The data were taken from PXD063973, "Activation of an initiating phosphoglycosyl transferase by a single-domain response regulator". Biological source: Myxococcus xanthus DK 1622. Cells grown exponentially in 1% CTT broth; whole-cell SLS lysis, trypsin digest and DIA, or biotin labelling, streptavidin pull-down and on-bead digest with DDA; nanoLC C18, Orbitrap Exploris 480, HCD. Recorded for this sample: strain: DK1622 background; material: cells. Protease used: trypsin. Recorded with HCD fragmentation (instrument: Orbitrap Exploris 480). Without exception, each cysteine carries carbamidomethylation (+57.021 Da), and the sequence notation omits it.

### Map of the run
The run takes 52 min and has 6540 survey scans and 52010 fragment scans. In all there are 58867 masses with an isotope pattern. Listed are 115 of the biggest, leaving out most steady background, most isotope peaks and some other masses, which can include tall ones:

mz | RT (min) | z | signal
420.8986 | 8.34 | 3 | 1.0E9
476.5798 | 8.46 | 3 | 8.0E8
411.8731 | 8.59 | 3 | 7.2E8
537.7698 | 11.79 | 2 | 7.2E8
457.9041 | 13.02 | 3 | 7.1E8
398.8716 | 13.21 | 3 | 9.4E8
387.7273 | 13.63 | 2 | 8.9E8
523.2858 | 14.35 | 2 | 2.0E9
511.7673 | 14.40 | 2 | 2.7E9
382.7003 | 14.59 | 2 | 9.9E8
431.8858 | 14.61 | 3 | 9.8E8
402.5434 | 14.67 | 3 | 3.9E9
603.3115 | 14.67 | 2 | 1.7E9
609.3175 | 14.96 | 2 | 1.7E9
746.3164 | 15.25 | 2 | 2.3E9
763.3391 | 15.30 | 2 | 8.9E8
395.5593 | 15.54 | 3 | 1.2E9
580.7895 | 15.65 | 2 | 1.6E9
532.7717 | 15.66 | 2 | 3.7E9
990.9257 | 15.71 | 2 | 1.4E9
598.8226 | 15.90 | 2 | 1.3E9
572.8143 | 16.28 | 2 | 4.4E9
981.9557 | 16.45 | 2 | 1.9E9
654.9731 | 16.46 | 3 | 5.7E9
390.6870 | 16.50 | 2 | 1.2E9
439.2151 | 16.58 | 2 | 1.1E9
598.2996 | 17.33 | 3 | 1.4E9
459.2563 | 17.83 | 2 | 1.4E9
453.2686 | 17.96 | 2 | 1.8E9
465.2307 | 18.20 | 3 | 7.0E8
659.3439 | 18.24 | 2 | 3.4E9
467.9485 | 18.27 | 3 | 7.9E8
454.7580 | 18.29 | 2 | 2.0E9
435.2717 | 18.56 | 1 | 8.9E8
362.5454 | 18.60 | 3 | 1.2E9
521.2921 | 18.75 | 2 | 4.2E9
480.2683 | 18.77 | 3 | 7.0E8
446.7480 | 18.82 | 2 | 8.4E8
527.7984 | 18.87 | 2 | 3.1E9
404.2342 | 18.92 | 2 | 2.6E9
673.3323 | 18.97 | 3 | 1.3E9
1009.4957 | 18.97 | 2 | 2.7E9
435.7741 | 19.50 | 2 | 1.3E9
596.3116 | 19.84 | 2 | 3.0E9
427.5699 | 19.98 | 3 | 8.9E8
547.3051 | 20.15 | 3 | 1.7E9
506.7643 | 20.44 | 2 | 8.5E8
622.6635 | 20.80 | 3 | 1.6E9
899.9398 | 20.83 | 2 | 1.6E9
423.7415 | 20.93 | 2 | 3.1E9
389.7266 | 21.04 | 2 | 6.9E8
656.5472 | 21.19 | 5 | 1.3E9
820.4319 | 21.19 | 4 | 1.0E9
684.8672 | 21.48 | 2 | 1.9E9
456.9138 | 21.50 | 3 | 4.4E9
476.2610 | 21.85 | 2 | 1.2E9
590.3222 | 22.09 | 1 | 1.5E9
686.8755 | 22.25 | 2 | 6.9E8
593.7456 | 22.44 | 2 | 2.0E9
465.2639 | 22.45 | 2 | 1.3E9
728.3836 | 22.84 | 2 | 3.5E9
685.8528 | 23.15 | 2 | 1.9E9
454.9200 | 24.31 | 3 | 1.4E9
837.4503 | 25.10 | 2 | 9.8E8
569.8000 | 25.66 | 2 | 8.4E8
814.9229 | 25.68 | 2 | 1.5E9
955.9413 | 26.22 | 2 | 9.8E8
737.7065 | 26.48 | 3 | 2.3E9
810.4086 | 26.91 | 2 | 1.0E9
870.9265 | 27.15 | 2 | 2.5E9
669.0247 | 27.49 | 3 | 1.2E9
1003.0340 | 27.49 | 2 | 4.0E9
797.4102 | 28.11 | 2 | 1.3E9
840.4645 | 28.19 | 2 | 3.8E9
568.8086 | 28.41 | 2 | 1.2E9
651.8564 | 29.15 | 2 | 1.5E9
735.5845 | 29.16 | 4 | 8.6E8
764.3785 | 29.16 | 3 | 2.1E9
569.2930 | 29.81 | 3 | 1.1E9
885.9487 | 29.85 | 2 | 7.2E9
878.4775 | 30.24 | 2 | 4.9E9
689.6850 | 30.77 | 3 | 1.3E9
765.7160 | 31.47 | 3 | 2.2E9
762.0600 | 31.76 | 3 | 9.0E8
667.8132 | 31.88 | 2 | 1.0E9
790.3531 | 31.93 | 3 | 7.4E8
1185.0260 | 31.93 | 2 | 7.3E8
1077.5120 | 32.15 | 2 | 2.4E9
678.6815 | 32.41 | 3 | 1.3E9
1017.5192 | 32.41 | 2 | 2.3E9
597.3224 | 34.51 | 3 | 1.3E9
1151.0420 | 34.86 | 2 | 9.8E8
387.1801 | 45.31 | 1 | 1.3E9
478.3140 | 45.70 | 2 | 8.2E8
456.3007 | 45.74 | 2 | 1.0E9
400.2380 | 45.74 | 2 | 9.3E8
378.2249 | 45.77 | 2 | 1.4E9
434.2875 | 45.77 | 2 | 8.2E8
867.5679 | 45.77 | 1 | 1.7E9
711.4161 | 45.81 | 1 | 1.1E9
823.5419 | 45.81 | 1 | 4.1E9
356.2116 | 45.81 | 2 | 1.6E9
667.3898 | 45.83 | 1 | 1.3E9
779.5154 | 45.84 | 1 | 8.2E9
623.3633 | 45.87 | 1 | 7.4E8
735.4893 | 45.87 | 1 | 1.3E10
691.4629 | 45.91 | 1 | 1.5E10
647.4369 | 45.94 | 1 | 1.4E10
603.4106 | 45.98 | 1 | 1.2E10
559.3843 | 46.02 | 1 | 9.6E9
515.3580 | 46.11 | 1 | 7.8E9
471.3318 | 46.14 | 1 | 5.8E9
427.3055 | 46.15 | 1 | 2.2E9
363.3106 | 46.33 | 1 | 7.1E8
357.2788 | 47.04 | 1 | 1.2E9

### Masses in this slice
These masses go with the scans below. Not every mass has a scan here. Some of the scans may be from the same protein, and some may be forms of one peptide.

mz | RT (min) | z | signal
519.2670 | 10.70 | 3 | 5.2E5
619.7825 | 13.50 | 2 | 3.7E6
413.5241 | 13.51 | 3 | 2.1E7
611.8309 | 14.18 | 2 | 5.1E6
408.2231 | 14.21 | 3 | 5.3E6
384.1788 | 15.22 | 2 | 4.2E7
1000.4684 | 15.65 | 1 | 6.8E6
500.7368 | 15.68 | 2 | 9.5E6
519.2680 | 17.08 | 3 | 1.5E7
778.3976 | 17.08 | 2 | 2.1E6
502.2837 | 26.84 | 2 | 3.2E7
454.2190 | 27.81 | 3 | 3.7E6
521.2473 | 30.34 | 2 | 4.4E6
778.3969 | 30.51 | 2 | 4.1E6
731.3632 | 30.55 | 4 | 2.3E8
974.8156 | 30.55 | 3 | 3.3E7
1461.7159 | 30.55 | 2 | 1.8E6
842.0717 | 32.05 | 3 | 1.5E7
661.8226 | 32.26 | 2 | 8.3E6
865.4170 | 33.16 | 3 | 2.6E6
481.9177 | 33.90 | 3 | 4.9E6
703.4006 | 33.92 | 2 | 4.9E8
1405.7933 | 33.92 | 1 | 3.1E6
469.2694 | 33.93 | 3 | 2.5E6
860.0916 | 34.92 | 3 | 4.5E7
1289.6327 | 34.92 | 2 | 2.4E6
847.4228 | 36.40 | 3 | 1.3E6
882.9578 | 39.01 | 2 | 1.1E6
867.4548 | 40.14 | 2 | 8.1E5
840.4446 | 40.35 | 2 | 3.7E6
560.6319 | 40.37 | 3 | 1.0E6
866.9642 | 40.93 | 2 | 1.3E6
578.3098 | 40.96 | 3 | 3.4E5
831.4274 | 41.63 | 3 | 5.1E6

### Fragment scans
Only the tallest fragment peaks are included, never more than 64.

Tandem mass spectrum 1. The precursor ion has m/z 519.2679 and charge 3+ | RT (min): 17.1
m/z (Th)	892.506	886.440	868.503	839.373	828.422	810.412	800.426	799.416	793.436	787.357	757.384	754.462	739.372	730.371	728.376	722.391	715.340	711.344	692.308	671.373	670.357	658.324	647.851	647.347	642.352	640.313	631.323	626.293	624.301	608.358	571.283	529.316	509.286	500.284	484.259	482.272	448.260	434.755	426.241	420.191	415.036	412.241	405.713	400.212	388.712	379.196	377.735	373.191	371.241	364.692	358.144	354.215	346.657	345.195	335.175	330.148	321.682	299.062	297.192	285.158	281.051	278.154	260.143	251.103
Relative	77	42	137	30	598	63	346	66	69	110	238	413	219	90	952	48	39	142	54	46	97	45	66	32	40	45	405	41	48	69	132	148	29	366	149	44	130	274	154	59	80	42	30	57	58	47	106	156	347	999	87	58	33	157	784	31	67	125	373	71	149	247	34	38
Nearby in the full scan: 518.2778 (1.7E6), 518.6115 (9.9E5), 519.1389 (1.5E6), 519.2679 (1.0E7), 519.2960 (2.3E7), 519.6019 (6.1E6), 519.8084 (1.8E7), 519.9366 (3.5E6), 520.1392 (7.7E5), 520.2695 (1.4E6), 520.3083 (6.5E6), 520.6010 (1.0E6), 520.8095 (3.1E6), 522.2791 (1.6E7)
Top hit: LDRGEVSAPMEPVR, firm, 99%
Fragment matches: 354.22 (y3-NH3) | 358.14 (int. PME) | 364.69 (y6++) | 371.24 (y3) | 379.20 (b7++) | 400.21 (y7++) | 405.71 (b8-H2O++) | 482.27 (y4-H2O) | 484.26 (y9-H2O++) | 500.28 (y4) | 571.28 (b5) | 631.32 (y5) | 670.36 (b6) | 711.34 (y6-NH3) | 728.38 (y6) | 739.37 (b7-H2O) | 757.38 (b7) | 799.42 (y7) | 800.43 (a8) | 810.41 (b8-H2O) | 828.42 (b8) | 886.44 (y8)

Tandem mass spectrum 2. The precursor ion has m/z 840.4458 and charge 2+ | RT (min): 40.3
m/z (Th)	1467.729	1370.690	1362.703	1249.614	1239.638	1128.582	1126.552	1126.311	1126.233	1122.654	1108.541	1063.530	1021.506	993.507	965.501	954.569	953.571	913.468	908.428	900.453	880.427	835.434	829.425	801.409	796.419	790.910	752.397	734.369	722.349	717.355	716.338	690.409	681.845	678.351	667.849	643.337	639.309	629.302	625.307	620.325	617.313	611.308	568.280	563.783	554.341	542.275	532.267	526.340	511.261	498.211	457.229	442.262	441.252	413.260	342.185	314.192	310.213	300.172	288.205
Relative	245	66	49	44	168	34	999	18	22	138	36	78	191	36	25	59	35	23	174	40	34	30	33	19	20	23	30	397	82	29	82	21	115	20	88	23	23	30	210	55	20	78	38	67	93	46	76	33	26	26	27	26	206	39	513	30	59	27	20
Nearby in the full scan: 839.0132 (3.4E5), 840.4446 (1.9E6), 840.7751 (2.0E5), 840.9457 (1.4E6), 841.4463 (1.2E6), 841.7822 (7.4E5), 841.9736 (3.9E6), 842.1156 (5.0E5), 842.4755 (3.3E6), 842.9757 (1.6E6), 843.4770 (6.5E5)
Top hit: VLPMLPEALSSHWLS, firm, 99%
Fragment matches: 300.17 (int. WL) | 310.21 (b3) | 342.19 (int. LPM) | 413.26 (a4) | 441.25 (b4) | 498.21 (int. SSHW) | 526.34 (a5) | 542.28 (y4) | 554.34 (b5) | 563.78 (y10++) | 568.28 (int. PMLPE) | 611.31 (y11-H2O++) | 620.33 (y11++) | 629.30 (y5) | 716.34 (y6) | 734.37 (y13++) | 790.91 (y14++) | 829.43 (y7) | 900.45 (y8) | 1108.54 (y10-H2O) | 1126.55 (y10) | 1239.64 (y11) | 1370.69 (y12) | 1467.73 (y13)

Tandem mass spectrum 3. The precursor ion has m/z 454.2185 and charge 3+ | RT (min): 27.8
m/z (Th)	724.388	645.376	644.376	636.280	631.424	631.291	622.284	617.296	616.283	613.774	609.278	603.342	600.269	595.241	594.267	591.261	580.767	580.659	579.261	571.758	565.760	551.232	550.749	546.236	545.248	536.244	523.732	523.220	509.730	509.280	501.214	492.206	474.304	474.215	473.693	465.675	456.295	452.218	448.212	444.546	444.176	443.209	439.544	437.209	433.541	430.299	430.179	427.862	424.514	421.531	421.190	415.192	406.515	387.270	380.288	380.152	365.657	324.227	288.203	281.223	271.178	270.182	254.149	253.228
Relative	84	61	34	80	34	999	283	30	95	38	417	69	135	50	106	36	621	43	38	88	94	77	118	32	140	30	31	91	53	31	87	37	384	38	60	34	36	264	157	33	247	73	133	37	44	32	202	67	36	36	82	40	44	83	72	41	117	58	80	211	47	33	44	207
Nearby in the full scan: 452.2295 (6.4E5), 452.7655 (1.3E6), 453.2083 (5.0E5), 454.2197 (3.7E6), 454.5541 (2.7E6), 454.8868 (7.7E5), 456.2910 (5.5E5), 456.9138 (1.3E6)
Top hit: VTAADVYESVIR with a calcium ion in place of two protons (+37.947 Da) (unlocalised), good, 90%
Fragment matches: 254.15 (b3-H2O) | 271.18 (y2-NH3) | 288.20 (y2) | 387.27 (y3) | 448.21 (precursor-H2O+++) | 456.30 (y4-H2O) | 474.30 (y4) | 501.21 (y8-NH3++) | 509.73 (y8++) | 536.24 (y9-H2O++) | 545.25 (y9++) | 571.76 (y10-H2O++) | 580.77 (y10++) | 595.24 (b6) | 603.34 (y5) | 622.28 (y11-H2O++) | 631.29 (y11++)

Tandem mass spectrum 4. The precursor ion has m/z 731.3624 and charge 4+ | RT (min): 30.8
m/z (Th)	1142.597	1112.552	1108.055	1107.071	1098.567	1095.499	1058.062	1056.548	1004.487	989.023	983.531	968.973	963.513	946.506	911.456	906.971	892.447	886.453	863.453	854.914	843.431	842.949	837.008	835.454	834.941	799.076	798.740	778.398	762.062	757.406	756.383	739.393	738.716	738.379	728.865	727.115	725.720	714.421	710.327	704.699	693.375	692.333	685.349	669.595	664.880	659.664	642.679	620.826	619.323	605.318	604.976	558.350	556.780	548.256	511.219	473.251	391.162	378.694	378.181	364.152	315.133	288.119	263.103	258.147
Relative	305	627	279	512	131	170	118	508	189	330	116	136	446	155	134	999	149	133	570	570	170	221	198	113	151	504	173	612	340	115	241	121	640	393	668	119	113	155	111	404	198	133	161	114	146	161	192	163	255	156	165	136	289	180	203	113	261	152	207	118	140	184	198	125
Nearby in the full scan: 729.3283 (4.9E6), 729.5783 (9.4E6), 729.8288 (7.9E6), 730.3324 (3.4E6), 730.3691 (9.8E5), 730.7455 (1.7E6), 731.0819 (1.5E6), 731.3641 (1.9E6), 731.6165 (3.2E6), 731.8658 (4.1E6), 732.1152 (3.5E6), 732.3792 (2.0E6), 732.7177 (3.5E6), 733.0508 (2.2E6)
Top hit: FTFDQATGELSGLVSEKPTSAHAMIER, firm, 99%
Fragment matches: 258.15 (int. EK) | 263.10 (int. FD) | 288.12 (int. TGE) | 364.15 (int. TFD) | 378.18 (b3-H2O) | 378.69 (y6++) | 391.16 (int. FDQ) | 511.22 (b4) | 556.78 (y10++) | 604.98 (y17+++) | 619.32 (y5) | 620.83 (y11++) | 642.68 (y18+++) | 685.35 (y12++) | 704.70 (y20+++) | 727.12 (precursor-NH3++++) | 728.87 (y13++) | 738.38 (y21+++) | 738.72 (y21+++ isotope) | 756.38 (y6) | 762.06 (y22+++) | 778.40 (y14++) | 834.94 (y15++) | 863.45 (y16++) | 906.97 (y17++) | 963.51 (y18++) | 1056.55 (y20++) | 1098.57 (y21-NH3++) | 1107.07 (y21++) | 1112.55 (y10) | 1142.60 (y22++)

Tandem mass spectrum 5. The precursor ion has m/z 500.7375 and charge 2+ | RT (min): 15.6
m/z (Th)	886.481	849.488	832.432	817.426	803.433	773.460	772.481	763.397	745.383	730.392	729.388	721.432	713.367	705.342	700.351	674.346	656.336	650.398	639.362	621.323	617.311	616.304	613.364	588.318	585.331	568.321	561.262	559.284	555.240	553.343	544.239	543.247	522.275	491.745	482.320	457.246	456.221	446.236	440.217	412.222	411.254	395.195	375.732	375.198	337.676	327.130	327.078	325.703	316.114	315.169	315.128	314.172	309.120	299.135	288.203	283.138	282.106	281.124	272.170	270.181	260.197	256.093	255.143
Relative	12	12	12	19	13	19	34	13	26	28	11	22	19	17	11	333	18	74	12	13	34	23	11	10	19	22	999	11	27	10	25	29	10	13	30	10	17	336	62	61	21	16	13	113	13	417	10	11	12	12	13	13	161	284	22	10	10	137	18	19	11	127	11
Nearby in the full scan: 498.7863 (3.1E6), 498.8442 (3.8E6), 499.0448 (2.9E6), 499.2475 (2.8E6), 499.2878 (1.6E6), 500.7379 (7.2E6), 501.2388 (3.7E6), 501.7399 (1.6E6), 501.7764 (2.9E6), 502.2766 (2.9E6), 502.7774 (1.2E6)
Top hit: (-17.03)-QGSALDAEAR, firm, 99%
Fragment matches: 256.09 (b3) | 299.14 (a4) | 309.12 (b4-H2O) | 316.11 (int. DAE) | 327.13 (b4) | 337.68 (y6++) | 375.20 (y3) | 412.22 (a5) | 440.22 (b5) | 446.24 (y4) | 543.25 (y5-H2O) | 544.24 (y5-NH3) | 555.24 (b6) | 561.26 (y5) | 656.34 (y6-H2O) | 674.35 (y6) | 745.38 (y7)

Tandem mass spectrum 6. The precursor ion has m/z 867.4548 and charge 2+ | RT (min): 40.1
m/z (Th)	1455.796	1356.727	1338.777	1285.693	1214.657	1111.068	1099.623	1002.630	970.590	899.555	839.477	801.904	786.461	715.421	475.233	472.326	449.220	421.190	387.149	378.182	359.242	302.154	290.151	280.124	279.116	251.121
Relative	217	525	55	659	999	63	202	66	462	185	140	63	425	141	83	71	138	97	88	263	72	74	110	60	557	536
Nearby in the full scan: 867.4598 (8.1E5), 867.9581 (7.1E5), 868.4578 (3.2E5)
Top hit: FMVAAN(+0.98)EAIAGWLLAR, firm, 99%
Fragment matches: 251.12 (a2) | 279.12 (b2) | 302.15 (int. MVA) | 359.24 (y3) | 378.18 (b3) | 387.15 (int. AAN(+0.98)E) | 449.22 (b4) | 472.33 (y4) | 715.42 (y6) | 786.46 (y7) | 899.56 (y8) | 970.59 (y9) | 1099.62 (y10) | 1214.66 (y11) | 1285.69 (y12) | 1356.73 (y13) | 1455.80 (y14)

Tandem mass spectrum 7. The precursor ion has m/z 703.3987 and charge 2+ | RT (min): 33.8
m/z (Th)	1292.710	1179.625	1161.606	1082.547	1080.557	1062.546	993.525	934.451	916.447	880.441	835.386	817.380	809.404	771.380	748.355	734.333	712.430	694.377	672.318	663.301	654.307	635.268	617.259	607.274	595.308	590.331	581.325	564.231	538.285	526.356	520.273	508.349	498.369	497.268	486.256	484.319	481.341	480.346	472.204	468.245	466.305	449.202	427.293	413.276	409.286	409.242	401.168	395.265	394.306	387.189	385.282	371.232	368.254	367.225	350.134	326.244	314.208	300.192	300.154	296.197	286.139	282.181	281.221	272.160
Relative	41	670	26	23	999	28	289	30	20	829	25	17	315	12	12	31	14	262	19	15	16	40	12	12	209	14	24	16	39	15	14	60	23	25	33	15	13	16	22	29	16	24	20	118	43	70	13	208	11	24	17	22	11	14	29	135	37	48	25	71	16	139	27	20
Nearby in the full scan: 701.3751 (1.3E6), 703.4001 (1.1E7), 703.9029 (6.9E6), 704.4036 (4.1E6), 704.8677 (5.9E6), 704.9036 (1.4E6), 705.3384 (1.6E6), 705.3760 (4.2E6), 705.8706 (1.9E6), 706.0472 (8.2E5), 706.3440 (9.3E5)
Top hit: LLVSIADVGEYVK, firm, 99%
Fragment matches: 272.16 (int. SIA) | 282.18 (int. LVS-H2O) | 286.14 (int. ADV) | 300.15 (int. IAD) | 300.19 (int. LVS) | 326.24 (b3) | 350.13 (int. GEY) | 385.28 (a4) | 387.19 (int. SIAD) | 395.27 (b4-H2O) | 401.17 (int. DVGE) | 409.24 (y3) | 413.28 (b4) | 449.20 (int. VGEY) | 497.27 (y9++) | 498.37 (a5) | 508.35 (b5-H2O) | 520.27 (y4-H2O) | 526.36 (b5) | 538.29 (y4) | 595.31 (y5) | 694.38 (y6) | 712.43 (b7) | 809.40 (y7) | 880.44 (y8) | 993.53 (y9) | 1062.55 (y10-H2O) | 1080.56 (y10) | 1161.61 (y11-H2O) | 1179.63 (y11) | 1292.71 (y12)

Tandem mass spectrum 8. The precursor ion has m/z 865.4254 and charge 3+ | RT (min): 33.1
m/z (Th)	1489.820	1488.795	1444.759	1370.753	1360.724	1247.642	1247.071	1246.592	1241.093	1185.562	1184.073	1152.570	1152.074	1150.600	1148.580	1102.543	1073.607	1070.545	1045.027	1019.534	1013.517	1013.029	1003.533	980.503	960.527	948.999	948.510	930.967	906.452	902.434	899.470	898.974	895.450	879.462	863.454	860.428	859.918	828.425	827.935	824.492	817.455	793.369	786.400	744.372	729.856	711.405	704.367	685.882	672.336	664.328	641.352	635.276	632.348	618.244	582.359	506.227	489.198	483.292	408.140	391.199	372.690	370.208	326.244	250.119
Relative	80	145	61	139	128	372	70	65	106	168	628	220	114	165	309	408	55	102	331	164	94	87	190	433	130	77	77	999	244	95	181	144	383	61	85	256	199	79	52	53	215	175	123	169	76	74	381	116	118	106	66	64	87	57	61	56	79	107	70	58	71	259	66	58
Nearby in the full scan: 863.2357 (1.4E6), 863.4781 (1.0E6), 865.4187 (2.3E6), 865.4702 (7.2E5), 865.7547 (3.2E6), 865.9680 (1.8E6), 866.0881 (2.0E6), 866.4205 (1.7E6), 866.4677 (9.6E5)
Top hit: LNYDEVAAFLDRGEVSAPM(+15.99)EPVR, firm, 99%
Fragment matches: 372.69 (y6++) | 391.20 (b3) | 408.14 (int. YDE) | 489.20 (b4-NH3) | 506.23 (b4) | 618.24 (b5-NH3) | 635.28 (b5) | 672.34 (y12++) | 729.86 (y13++) | 744.37 (y6) | 786.40 (y14++) | 863.45 (y16-CH4SO++) | 895.45 (y16++) | 898.97 (y17-CH4SO++) | 899.47 (y17-CH4SO++ isotope) | 902.43 (y8) | 930.97 (y17++) | 948.51 (y18-CH4SO++) | 980.50 (y18++) | 1013.03 (y19-CH4SO++) | 1045.03 (y19++) | 1070.55 (y20-CH4SO++) | 1102.54 (y20++) | 1152.07 (y21-CH4SO++) | 1152.57 (y21-CH4SO++ isotope) | 1184.07 (y21++) | 1241.09 (y22++)

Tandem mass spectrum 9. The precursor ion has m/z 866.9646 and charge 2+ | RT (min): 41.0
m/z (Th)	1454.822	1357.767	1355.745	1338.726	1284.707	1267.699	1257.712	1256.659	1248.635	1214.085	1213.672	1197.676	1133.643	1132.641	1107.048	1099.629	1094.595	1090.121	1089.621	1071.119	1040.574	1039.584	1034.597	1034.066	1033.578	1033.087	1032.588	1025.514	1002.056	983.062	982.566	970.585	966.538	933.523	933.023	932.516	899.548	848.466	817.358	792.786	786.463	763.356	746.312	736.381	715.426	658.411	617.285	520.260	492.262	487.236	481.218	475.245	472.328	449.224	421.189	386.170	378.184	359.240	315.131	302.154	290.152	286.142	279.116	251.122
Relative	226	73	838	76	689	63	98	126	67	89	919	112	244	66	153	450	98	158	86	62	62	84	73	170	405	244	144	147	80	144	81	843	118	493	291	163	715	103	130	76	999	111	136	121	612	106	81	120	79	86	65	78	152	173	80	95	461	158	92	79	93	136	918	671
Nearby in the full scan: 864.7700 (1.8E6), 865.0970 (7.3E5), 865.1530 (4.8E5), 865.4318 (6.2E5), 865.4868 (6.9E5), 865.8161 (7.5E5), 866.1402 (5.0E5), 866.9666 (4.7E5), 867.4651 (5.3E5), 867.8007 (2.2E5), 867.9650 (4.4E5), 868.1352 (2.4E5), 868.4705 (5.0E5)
Relative to scan 6, the neutral mass is about 0.98 Da lighter. Recurring here: scan 6's b4, y3, y4, y6, y7, y8, y9 and y10. Moved by the same mass: that scan's y11 to 1213.67, y12 to 1284.71, y13 to 1355.75, y14 to 1454.82.
Top hit: FMVAANEAIAGWLLAR, firm, 99%
Fragment matches: 251.12 (a2) | 279.12 (b2) | 302.15 (int. MVA) | 315.13 (int. ANE) | 359.24 (y3) | 378.18 (b3) | 386.17 (int. AANE) | 449.22 (b4) | 472.33 (y4) | 492.26 (a5) | 520.26 (b5) | 658.41 (y5) | 715.43 (y6) | 746.31 (b7-NH3) | 786.46 (y7) | 817.36 (b8-NH3) | 899.55 (y8) | 970.59 (y9) | 1099.63 (y10) | 1213.67 (y11) | 1284.71 (y12) | 1338.73 (y13-NH3) | 1355.75 (y13) | 1454.82 (y14)

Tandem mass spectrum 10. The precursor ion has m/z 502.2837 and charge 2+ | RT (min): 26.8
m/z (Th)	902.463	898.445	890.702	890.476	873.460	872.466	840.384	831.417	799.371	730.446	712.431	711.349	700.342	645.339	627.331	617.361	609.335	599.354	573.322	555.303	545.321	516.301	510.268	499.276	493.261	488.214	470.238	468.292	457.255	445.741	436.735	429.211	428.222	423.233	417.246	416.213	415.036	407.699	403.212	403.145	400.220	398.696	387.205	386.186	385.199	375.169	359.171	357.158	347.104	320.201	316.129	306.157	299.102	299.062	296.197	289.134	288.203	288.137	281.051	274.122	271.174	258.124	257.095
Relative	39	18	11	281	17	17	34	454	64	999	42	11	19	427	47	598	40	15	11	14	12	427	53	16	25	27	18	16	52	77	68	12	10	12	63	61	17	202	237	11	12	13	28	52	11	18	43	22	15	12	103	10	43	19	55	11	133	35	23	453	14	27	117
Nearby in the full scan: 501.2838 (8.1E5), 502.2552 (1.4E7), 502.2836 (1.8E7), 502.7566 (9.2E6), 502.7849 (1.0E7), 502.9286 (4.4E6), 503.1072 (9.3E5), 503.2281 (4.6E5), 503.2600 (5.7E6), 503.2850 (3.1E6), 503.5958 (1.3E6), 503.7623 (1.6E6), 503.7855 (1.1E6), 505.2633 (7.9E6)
Top hit: LCLTVELR, firm, 99%
Fragment matches: 271.17 (y2-NH3) | 274.12 (b2) | 288.20 (y2) | 357.16 (int. CLT-H2O) | 375.17 (int. CLT) | 387.21 (b3) | 400.22 (y3-NH3) | 417.25 (y3) | 436.74 (y7-H2O++) | 445.74 (y7++) | 470.24 (b4-H2O) | 599.35 (y5-H2O) | 617.36 (y5) | 712.43 (y6-H2O) | 730.45 (y6) | 872.47 (y7-H2O) | 890.48 (y7)
Probably mixed in: TAWELPMR [z=2] - 306.16 (y2) | 359.17 (b3) | 403.21 (y3) | 488.21 (b4) | 645.34 (y5) | 831.42 (y6)

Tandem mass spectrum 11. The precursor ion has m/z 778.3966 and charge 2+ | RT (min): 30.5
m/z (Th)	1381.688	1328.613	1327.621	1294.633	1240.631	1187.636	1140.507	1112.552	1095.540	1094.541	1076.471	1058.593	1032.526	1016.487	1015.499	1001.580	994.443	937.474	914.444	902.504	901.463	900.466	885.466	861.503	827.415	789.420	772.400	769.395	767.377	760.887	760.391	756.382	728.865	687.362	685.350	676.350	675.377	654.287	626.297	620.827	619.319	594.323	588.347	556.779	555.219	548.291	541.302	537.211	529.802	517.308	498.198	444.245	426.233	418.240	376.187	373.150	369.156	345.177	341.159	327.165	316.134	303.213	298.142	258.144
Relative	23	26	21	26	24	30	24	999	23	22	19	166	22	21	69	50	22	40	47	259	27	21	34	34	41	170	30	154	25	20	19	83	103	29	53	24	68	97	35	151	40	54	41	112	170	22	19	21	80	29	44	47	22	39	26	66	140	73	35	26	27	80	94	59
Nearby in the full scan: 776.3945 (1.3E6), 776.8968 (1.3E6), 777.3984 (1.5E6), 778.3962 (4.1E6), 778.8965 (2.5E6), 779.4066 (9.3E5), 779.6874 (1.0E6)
Relative to scan 4, the neutral mass is about 1366.64 Da lighter. Recurring here: scan 4's y5, y6, y10, y10++, y11++, y12++ and y13++.
Top hit: VSEKPTSAHAMIER, firm, 99%
Fragment matches: 258.14 (int. EK) | 298.14 (b3-H2O) | 327.17 (int. SEK-H2O) | 345.18 (int. SEK) | 426.23 (b4-H2O) | 444.25 (b4) | 541.30 (b5) | 548.29 (y4) | 556.78 (y10++) | 619.32 (y5) | 620.83 (y11++) | 676.35 (y12-H2O++) | 685.35 (y12++) | 728.87 (y13++) | 756.38 (y6) | 769.40 (precursor-H2O++) | 827.42 (y7) | 914.44 (y8) | 937.47 (b9) | 1015.50 (y9) | 1094.54 (y10-H2O) | 1095.54 (y10-H2O isotope) | 1112.55 (y10) | 1381.69 (b13)

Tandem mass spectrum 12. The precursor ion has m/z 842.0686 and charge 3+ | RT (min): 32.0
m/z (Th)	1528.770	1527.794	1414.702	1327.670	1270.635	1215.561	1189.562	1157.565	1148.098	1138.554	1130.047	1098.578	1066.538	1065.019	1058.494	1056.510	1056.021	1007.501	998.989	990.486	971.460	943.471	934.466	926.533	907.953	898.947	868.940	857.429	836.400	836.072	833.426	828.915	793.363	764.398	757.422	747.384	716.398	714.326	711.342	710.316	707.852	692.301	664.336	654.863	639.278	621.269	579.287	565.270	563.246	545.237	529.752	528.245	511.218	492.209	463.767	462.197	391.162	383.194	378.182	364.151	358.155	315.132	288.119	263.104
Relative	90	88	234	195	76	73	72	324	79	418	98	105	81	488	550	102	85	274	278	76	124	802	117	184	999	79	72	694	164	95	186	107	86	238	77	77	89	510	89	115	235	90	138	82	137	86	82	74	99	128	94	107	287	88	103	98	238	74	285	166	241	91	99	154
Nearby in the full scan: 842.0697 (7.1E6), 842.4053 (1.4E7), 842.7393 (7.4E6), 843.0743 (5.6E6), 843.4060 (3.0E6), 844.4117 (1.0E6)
Compared with scan 4, the neutral mass is about 398.24 Da lighter. Recurring here: scan 4's b4. Shifted by that mass, divided by the ion's charge: scan 4's y6 to 358.16 (y3 here), y10 to 714.33 (y7 here), y13++ to 529.75 (y10++ here), y14++ to 579.29 (y11++ here), y16++ to 664.34 (y13++ here).
Top hit: FTFDQATGELSGLVSEKPTSAHAM, firm, 99%
Fragment matches: 263.10 (int. FD) | 288.12 (int. TGE) | 315.13 (int. DQA) | 358.16 (y3) | 364.15 (int. TFD) | 378.18 (b3-H2O) | 391.16 (int. FDQ) | 462.20 (int. FDQA) | 492.21 (int. TFDQ) | 511.22 (b4) | 529.75 (y10++) | 565.27 (int. PTSAHA) | 579.29 (y11++) | 621.27 (b5-H2O) | 639.28 (b5) | 664.34 (y13++) | 692.30 (b6-H2O) | 707.85 (y14++) | 710.32 (b6) | 714.33 (y7) | 764.40 (y15++) | 828.92 (y16++) | 836.07 (precursor-H2O+++) | 836.40 (precursor-NH3+++) | 857.43 (y17++) | 898.95 (y18-H2O++) | 907.95 (y18++) | 934.47 (y19-H2O++) | 943.47 (y19++) | 971.46 (y9) | 998.99 (y20-NH3++) | 1007.50 (y20++) | 1056.51 (y21-NH3++) | 1058.49 (y10) | 1065.02 (y21++) | 1138.55 (y22++) | 1157.57 (y11) | 1327.67 (y13) | 1414.70 (y14) | 1527.79 (y15)

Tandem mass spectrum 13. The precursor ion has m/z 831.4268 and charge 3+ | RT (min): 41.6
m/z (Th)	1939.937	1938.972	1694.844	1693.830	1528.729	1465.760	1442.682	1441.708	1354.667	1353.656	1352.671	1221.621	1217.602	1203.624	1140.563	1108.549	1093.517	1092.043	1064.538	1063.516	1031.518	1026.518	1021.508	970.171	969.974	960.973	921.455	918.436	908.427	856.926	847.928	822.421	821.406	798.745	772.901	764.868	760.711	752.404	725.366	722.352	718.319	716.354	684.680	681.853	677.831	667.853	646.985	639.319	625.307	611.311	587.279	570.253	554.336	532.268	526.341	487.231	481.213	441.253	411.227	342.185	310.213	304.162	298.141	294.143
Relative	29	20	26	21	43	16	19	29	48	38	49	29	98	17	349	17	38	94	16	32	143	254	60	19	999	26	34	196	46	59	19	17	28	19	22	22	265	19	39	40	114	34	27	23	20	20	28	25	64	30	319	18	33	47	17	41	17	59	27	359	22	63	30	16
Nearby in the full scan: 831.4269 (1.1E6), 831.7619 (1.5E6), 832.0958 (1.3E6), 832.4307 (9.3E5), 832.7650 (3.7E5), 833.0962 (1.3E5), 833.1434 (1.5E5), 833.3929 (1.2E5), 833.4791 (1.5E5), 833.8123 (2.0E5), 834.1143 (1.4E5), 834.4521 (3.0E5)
Compared with scan 2, this peptide measures about 812.38 Da heavier. Recurring here: that scan's b3, b4 and b5. Moved by the same mass, divided by the ion's charge: that scan's y4 to 1354.67 (y11 here), y6 to 1528.73 (y13 here), y10++ to 969.97 (y17++ here), y11++ to 1026.52 (y18++ here), y13++ to 1140.56 (y20++ here).
Top hit: VLPMLPEALSSHWLSLMPGEER, firm, 99%
Fragment matches: 294.14 (y5++) | 298.14 (int. PEA) | 304.16 (y2) | 310.21 (b3) | 342.19 (int. LPM) | 411.23 (int. LPEA) | 441.25 (b4) | 526.34 (a5) | 554.34 (b5) | 570.25 (y5-NH3) | 587.28 (y5) | 639.32 (int. PMLPEA) | 677.83 (y11++) | 718.32 (y6) | 760.71 (y20+++) | 764.87 (y13++) | 821.41 (y14++) | 847.93 (y15-H2O++) | 856.93 (y15++) | 918.44 (y8) | 921.46 (y16++) | 960.97 (y17-H2O++) | 969.97 (y17++) | 1026.52 (y18++) | 1031.52 (y9) | 1092.04 (y19++) | 1140.56 (y20++) | 1217.60 (y10) | 1354.67 (y11) | 1528.73 (y13) | 1694.84 (y15-H2O)

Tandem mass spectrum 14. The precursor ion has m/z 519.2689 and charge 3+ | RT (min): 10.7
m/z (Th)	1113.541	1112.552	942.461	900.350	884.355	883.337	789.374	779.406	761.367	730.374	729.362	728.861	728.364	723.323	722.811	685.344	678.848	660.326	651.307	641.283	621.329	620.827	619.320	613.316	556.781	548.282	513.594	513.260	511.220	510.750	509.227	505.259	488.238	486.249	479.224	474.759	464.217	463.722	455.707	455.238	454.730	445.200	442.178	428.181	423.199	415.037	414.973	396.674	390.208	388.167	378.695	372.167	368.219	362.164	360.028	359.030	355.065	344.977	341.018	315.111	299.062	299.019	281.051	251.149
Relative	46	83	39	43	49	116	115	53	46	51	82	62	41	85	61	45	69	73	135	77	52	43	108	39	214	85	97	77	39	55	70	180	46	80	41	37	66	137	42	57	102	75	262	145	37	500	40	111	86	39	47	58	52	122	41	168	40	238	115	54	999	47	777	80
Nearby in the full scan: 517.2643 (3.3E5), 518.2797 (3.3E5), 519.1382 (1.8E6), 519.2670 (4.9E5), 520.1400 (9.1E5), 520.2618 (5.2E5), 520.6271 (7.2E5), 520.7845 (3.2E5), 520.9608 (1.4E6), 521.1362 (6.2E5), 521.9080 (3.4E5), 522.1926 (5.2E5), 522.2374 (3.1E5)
Same neutral mass as scan 11, in a different charge state, but 20 min earlier. Recurring here: that scan's y4, y5, y10, y10++, y11++, y12++ and y13++.
Top hit: VSEKPTSAHAMIER, good, 90%
Fragment matches: 378.70 (y6++) | 513.26 (precursor-H2O+++) | 513.59 (precursor-NH3+++) | 548.28 (y4) | 556.78 (y10++) | 619.32 (y5) | 620.83 (y11++) | 621.33 (y11++ isotope) | 685.34 (y12++) | 728.86 (y13++) | 729.36 (y13++ isotope) | 1112.55 (y10)

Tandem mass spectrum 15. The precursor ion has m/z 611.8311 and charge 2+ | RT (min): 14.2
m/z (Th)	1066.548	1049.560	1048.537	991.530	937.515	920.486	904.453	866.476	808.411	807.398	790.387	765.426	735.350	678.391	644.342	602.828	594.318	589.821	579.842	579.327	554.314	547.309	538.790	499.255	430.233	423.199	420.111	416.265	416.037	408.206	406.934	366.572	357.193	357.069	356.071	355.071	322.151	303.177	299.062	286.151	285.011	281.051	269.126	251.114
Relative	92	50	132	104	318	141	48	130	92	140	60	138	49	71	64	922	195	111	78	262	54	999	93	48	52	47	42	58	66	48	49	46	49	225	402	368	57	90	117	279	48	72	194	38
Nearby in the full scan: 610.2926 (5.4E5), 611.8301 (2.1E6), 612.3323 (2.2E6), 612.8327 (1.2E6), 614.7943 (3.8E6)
Top hit: ERATSVYLAGR, firm, 99%
Fragment matches: 269.13 (b2-NH3) | 286.15 (b2) | 303.18 (y3) | 357.19 (b3) | 416.27 (y4) | 538.79 (y10-NH3++) | 547.31 (y10++) | 579.33 (y5) | 602.83 (precursor-H2O++) | 644.34 (b6) | 678.39 (y6) | 765.43 (y7) | 790.39 (b7-NH3) | 807.40 (b7) | 866.48 (y8) | 920.49 (b8) | 937.52 (y9) | 991.53 (b9) | 1048.54 (b10)

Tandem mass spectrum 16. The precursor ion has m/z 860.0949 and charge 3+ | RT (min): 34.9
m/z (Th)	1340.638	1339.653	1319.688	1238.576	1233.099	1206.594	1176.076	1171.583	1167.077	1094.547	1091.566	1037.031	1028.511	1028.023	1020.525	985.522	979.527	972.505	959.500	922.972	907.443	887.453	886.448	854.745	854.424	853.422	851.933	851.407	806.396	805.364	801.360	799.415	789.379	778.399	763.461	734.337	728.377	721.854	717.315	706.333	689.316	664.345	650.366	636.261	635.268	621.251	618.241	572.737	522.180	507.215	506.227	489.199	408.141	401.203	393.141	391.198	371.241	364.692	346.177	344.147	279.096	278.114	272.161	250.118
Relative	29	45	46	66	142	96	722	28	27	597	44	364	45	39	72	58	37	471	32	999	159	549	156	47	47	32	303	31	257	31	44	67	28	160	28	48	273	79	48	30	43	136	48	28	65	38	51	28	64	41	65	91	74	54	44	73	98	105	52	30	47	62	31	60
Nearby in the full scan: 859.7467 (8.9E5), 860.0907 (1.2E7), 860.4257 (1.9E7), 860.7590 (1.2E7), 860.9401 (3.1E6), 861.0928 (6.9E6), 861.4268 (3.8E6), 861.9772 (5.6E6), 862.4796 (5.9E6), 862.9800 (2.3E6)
Against scan 8, this peptide measures about 15.99 Da lighter. Shared peaks include that scan's b3, b4 and b5. Moved by the same mass, divided by the ion's charge: that scan's y6 to 728.38, y6++ to 364.69, y8 to 886.45, y12++ to 664.35, y13++ to 721.85.
Top hit: LNYDEVAAFLDRGEVSAPMEPVR, firm, 99%
Fragment matches: 250.12 (int. NY-CO) | 278.11 (int. NY) | 279.10 (int. YD) | 344.15 (int. DEV) | 364.69 (y6++) | 371.24 (y3) | 391.20 (b3) | 393.14 (int. NYD) | 408.14 (int. YDE) | 489.20 (b4-NH3) | 506.23 (b4) | 522.18 (int. NYDE) | 618.24 (b5-NH3) | 635.27 (b5) | 664.35 (y12++) | 717.32 (b6-NH3) | 721.85 (y13++) | 728.38 (y6) | 734.34 (b6) | 778.40 (y14++) | 799.42 (y7) | 851.93 (y15++) | 854.42 (precursor-NH3+++) | 886.45 (y8) | 887.45 (y16++) | 922.97 (y17++) | 972.51 (y18++) | 985.52 (y9) | 1028.02 (y19-H2O++) | 1028.51 (y19-NH3++) | 1037.03 (y19++) | 1094.55 (y20++) | 1167.08 (y21-H2O++) | 1171.58 (y11) | 1176.08 (y21++) | 1233.10 (y22++)
Probably mixed in: TVAELDALTPGFSWGR [z=2] - 272.16 (b3) | 401.20 (b4) | 806.40 (y7) | 907.44 (y8) | 1020.53 (y9) | 1091.57 (y10) | 1206.59 (y11)

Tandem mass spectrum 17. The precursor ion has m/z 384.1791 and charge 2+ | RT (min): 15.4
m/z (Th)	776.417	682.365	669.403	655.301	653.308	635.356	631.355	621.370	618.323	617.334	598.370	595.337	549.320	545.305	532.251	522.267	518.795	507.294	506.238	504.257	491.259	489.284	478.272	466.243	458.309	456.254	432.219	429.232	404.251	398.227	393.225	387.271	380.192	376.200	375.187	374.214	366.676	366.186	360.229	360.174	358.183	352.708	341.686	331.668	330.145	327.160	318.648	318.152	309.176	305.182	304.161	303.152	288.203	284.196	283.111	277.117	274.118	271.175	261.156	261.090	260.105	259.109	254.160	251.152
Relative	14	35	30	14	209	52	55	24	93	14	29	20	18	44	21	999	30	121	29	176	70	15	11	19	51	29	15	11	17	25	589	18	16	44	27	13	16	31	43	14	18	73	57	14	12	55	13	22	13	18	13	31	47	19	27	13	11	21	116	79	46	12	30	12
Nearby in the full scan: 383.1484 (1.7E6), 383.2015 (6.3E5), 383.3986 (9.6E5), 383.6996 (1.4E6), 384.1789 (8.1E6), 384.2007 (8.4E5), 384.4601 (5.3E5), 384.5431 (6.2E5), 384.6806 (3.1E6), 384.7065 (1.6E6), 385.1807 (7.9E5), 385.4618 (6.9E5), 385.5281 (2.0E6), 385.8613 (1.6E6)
Top hit: GGMEFAR, speculative, 30%
Fragment matches: 259.11 (int. EF-H2O) | 261.09 (int. ME) | 277.12 (int. EF) | 318.15 (y5-H2O++) | 318.65 (y5-NH3++) | 327.16 (y5++) | 376.20 (y3-NH3) | 393.23 (y3) | 504.26 (y4-H2O) | 522.27 (y4) | 653.31 (y5)

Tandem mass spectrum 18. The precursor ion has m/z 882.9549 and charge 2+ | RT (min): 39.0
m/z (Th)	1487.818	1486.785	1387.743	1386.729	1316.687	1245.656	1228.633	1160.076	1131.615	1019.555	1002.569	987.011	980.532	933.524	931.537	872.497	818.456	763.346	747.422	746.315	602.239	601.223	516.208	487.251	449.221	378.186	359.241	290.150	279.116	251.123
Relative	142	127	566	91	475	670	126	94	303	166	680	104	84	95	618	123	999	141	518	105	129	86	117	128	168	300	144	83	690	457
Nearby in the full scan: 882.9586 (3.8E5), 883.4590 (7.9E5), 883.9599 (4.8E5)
Against scan 9, the neutral mass is about 31.98 Da heavier. Shared peaks include scan 9's b2, b3, b4 and y3. Moved by the same mass: scan 9's y6 to 747.42, y7 to 818.46, y8 to 931.54, y9 to 1002.57, y10 to 1131.62.
Top hit: FMVAANEAIAGW(+31.99)LLAR, good, 85%
Fragment matches: 251.12 (a2) | 279.12 (b2) | 359.24 (y3) | 378.19 (b3) | 449.22 (b4) | 746.32 (b7-NH3) | 747.42 (y6) | 763.35 (b7) | 818.46 (y7) | 931.54 (y8) | 1002.57 (y9) | 1131.62 (y10) | 1228.63 (y11-NH3) | 1245.66 (y11) | 1316.69 (y12) | 1387.74 (y13) | 1486.79 (y14)

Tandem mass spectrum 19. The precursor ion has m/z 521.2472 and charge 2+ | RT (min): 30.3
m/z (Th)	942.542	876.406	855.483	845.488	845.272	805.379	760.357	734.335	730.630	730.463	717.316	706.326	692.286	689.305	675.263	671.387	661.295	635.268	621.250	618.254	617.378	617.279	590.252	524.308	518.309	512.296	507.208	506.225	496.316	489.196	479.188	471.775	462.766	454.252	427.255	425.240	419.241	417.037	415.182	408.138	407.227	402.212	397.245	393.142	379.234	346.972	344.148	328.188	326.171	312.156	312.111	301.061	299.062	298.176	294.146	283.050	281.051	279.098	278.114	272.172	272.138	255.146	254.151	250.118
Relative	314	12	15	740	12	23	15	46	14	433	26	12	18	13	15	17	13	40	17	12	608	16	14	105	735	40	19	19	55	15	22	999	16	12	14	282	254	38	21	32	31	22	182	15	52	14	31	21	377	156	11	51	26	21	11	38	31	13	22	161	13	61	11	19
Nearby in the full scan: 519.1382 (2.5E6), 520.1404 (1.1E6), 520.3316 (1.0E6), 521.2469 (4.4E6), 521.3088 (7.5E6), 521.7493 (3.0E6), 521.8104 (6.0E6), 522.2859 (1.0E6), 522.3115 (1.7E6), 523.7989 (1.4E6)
Relative to scan 16, the neutral mass is about 1536.78 Da lighter. Shared peaks include that scan's b4, b5 and b6.
Top hit: LNYDEVAAF, fair, 75%
Fragment matches: 407.23 (y4) | 489.20 (b4-NH3) | 506.23 (b4) | 635.27 (b5) | 717.32 (b6-NH3) | 734.34 (b6) | 805.38 (b7) | 876.41 (b8)

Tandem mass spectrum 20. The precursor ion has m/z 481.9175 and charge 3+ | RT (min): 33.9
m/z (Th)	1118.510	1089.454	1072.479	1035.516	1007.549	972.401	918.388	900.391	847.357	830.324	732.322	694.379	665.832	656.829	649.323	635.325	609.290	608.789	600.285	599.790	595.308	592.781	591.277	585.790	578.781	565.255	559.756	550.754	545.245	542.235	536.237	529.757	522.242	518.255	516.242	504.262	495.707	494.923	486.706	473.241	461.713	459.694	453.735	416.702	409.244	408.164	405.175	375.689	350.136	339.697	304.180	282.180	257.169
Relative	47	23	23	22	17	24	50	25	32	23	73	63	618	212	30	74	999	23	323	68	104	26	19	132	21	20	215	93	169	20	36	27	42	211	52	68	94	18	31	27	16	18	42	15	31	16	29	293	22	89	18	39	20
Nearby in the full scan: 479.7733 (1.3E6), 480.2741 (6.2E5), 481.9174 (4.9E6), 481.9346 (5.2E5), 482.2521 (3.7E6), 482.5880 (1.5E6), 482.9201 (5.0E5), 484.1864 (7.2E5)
Relative to scan 7, this peptide measures about 37.95 Da heavier. Shared peaks include that scan's y3, y5 and y6. Moved by the same mass, divided by the ion's charge: scan 7's y7 to 847.36, y8 to 918.39, y9++ to 516.24, y10 to 1118.51.
Top hit: LLVSIADVGEYVK + a calcium ion in place of two protons (+37.947 Da) (site open), good, 90%
Fragment matches: 350.14 (int. GEY) | 409.24 (y3) | 459.69 (y8++) | 516.24 (y9++) | 550.75 (y10-H2O++) | 559.76 (y10++) | 595.31 (y5) | 600.29 (y11-H2O++) | 609.29 (y11++) | 656.83 (y12-H2O++) | 665.83 (y12++) | 694.38 (y6) | 830.32 (y7-NH3) | 847.36 (y7) | 900.39 (y8-H2O) | 918.39 (y8) | 1035.52 (b10) | 1118.51 (y10)

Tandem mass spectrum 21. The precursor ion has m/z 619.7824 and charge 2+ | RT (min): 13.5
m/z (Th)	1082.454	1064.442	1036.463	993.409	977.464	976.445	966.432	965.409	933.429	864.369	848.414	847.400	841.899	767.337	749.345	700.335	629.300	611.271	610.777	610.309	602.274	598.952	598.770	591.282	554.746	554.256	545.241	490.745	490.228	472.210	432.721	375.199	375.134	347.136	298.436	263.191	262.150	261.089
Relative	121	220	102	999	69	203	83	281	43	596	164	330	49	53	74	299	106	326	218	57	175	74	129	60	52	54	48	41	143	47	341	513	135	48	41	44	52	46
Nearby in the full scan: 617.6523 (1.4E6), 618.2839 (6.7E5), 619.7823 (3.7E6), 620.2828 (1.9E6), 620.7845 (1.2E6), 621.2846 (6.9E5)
Top hit: GGMEFARDEAR, firm, 99%
Fragment matches: 261.09 (int. ME) | 375.13 (b4) | 375.20 (y3) | 432.72 (y7++) | 472.21 (y4-H2O) | 490.23 (y4) | 554.26 (y9-NH3++) | 591.28 (y10++) | 610.78 (precursor-H2O++) | 611.27 (precursor-NH3++) | 629.30 (y5-NH3) | 700.34 (y6-NH3) | 749.35 (b7) | 847.40 (y7-NH3) | 864.37 (b8) | 976.45 (y8-NH3) | 993.41 (b9) | 1064.44 (b10)

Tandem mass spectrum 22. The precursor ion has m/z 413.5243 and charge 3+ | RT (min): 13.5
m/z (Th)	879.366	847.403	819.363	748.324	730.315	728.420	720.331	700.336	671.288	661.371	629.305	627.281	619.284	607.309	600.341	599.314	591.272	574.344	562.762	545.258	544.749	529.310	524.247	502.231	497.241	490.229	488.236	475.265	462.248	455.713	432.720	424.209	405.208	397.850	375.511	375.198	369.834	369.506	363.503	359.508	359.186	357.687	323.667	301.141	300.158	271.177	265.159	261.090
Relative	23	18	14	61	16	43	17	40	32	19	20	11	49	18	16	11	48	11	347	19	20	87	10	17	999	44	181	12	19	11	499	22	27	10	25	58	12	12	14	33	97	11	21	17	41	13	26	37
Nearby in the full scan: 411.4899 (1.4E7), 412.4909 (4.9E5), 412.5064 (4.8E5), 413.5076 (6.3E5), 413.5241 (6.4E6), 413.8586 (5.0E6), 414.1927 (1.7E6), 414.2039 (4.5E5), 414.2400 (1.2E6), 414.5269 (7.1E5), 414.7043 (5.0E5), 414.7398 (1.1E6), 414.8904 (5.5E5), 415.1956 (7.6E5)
Same neutral mass as scan 21, at another charge and at about the same time. Shared peaks include that scan's y3, y4, y7++ and y10++.
Top hit: GGMEFARDEAR, firm, 99%
Fragment matches: 261.09 (int. ME) | 323.67 (y5++) | 359.19 (y6++) | 375.20 (y3) | 375.51 (y9+++) | 424.21 (y7-NH3++) | 432.72 (y7++) | 488.24 (y8-H2O++) | 490.23 (y4) | 497.24 (y8++) | 562.76 (y9++) | 591.27 (y10++) | 629.31 (y5-NH3) | 700.34 (y6-NH3) | 847.40 (y7-NH3)

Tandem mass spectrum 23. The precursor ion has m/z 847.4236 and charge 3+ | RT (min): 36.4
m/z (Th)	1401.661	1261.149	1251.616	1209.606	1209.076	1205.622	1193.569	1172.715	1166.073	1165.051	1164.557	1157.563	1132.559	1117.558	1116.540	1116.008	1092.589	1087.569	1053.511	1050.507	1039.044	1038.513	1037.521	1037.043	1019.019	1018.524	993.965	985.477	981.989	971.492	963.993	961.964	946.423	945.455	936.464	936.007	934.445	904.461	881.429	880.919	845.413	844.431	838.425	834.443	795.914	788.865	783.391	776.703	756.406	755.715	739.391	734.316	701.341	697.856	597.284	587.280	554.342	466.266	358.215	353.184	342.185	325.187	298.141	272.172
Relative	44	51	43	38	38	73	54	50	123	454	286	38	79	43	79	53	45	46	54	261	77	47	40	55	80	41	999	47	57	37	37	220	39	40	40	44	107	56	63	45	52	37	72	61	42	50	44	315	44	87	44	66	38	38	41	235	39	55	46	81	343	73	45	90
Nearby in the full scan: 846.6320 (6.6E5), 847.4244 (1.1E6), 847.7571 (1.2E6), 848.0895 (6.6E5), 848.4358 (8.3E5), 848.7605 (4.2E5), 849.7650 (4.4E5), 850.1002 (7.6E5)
Relative to scan 13, this peptide measures about 47.99 Da heavier. Recurring here: scan 13's b5 and y5. Moved by the same mass, divided by the ion's charge: scan 13's y13++ to 788.87, y14++ to 845.41, y15++ to 880.92, y16++ to 945.46, y17++ to 993.97.
Top hit: VLPMLPEALSSHW(+31.99)LSLM(+15.99)PGEER, fair, 80%
Fragment matches: 298.14 (int. PEA) | 342.19 (int. LPM) | 554.34 (b5) | 587.28 (y5) | 734.32 (y6) | 776.70 (y20+++) | 788.87 (y13++) | 838.43 (b15-H2O++) | 845.41 (y14++) | 880.92 (y15++) | 881.43 (y15++ isotope) | 934.45 (y8) | 945.46 (y16++) | 961.96 (y17-CH4SO++) | 993.97 (y17++) | 1050.51 (y18++) | 1116.01 (y19++) | 1132.56 (y20-CH4SO++) | 1164.56 (y20++) | 1165.05 (y20++ isotope)

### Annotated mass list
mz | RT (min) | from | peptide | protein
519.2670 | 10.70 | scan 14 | VSEKPTSAHAMIER | exoribonuclease II (Q1DGB6)
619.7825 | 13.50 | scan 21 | GGMEFARDEAR | exoribonuclease II (Q1DGB6)
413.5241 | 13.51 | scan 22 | GGMEFARDEAR | exoribonuclease II (Q1DGB6)
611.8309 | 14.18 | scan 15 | ERATSVYLAGR | exoribonuclease II (Q1DGB6)
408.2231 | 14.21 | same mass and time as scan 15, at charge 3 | ERATSVYLAGR | exoribonuclease II (Q1DGB6)
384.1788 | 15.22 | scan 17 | GGMEFAR (only a guess) | exoribonuclease II (Q1DGB6), if the peptide is right
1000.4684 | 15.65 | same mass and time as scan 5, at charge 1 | (-17.03)-QGSALDAEAR | exoribonuclease II (Q1DGB6)
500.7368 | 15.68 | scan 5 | (-17.03)-QGSALDAEAR | exoribonuclease II (Q1DGB6)
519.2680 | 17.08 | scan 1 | LDRGEVSAPMEPVR | exoribonuclease II (Q1DGB6)
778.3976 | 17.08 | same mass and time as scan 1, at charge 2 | LDRGEVSAPMEPVR | exoribonuclease II (Q1DGB6)
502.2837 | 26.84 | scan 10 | LCLTVELR | exoribonuclease II (Q1DGB6)
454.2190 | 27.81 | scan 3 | VTAADVYESVIR plus a calcium ion in place of two protons (+37.947 Da), site not determined | exoribonuclease II (Q1DGB6)
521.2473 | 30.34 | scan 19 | LNYDEVAAF (uncertain) | exoribonuclease II (Q1DGB6), if the peptide is right
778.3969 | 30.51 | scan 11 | VSEKPTSAHAMIER | exoribonuclease II (Q1DGB6)
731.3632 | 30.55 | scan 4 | FTFDQATGELSGLVSEKPTSAHAMIER | exoribonuclease II (Q1DGB6)
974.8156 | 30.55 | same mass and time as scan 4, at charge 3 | FTFDQATGELSGLVSEKPTSAHAMIER | exoribonuclease II (Q1DGB6)
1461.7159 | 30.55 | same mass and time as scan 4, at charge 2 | FTFDQATGELSGLVSEKPTSAHAMIER | exoribonuclease II (Q1DGB6)
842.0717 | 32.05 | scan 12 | FTFDQATGELSGLVSEKPTSAHAM | exoribonuclease II (Q1DGB6)
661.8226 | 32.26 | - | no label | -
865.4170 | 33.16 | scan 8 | LNYDEVAAFLDRGEVSAPM(+15.99)EPVR | exoribonuclease II (Q1DGB6)
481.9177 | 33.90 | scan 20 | LLVSIADVGEYVK and a calcium ion in place of two protons (+37.947 Da), position not fixed by the fragments | exoribonuclease II (Q1DGB6)
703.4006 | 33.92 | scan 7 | LLVSIADVGEYVK | exoribonuclease II (Q1DGB6)
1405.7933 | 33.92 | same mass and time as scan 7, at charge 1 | LLVSIADVGEYVK | exoribonuclease II (Q1DGB6)
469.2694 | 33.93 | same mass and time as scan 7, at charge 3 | LLVSIADVGEYVK | exoribonuclease II (Q1DGB6)
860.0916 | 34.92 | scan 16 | LNYDEVAAFLDRGEVSAPMEPVR | exoribonuclease II (Q1DGB6)
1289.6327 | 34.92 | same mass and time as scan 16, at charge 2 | LNYDEVAAFLDRGEVSAPMEPVR | exoribonuclease II (Q1DGB6)
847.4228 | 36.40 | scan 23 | VLPMLPEALSSHW(+31.99)LSLM(+15.99)PGEER (uncertain) | exoribonuclease II (Q1DGB6), if the peptide is right
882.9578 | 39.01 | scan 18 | FMVAANEAIAGW(+31.99)LLAR | exoribonuclease II (Q1DGB6)
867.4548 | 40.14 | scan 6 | FMVAAN(+0.98)EAIAGWLLAR | exoribonuclease II (Q1DGB6)
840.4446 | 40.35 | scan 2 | VLPMLPEALSSHWLS | exoribonuclease II (Q1DGB6)
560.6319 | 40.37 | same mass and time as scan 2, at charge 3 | VLPMLPEALSSHWLS | exoribonuclease II (Q1DGB6)
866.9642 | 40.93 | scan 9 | FMVAANEAIAGWLLAR | exoribonuclease II (Q1DGB6)
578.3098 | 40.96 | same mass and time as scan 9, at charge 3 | FMVAANEAIAGWLLAR | exoribonuclease II (Q1DGB6)
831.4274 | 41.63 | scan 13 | VLPMLPEALSSHWLSLMPGEER | exoribonuclease II (Q1DGB6)

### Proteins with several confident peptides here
- Scans 1, 2, 3, 4, 5, 6, 7, 8, 9, 10, 11, 12, 13, 14, 15, 16, 18, 20, 21 and 22: 14 peptides of exoribonuclease II (MXAN_0024, Q1DGB6). These scans cover residues 212-275, 282-293, 298-320 and 341-394 of its 631 residues. Scans 17, 19 and 23 may belong here too.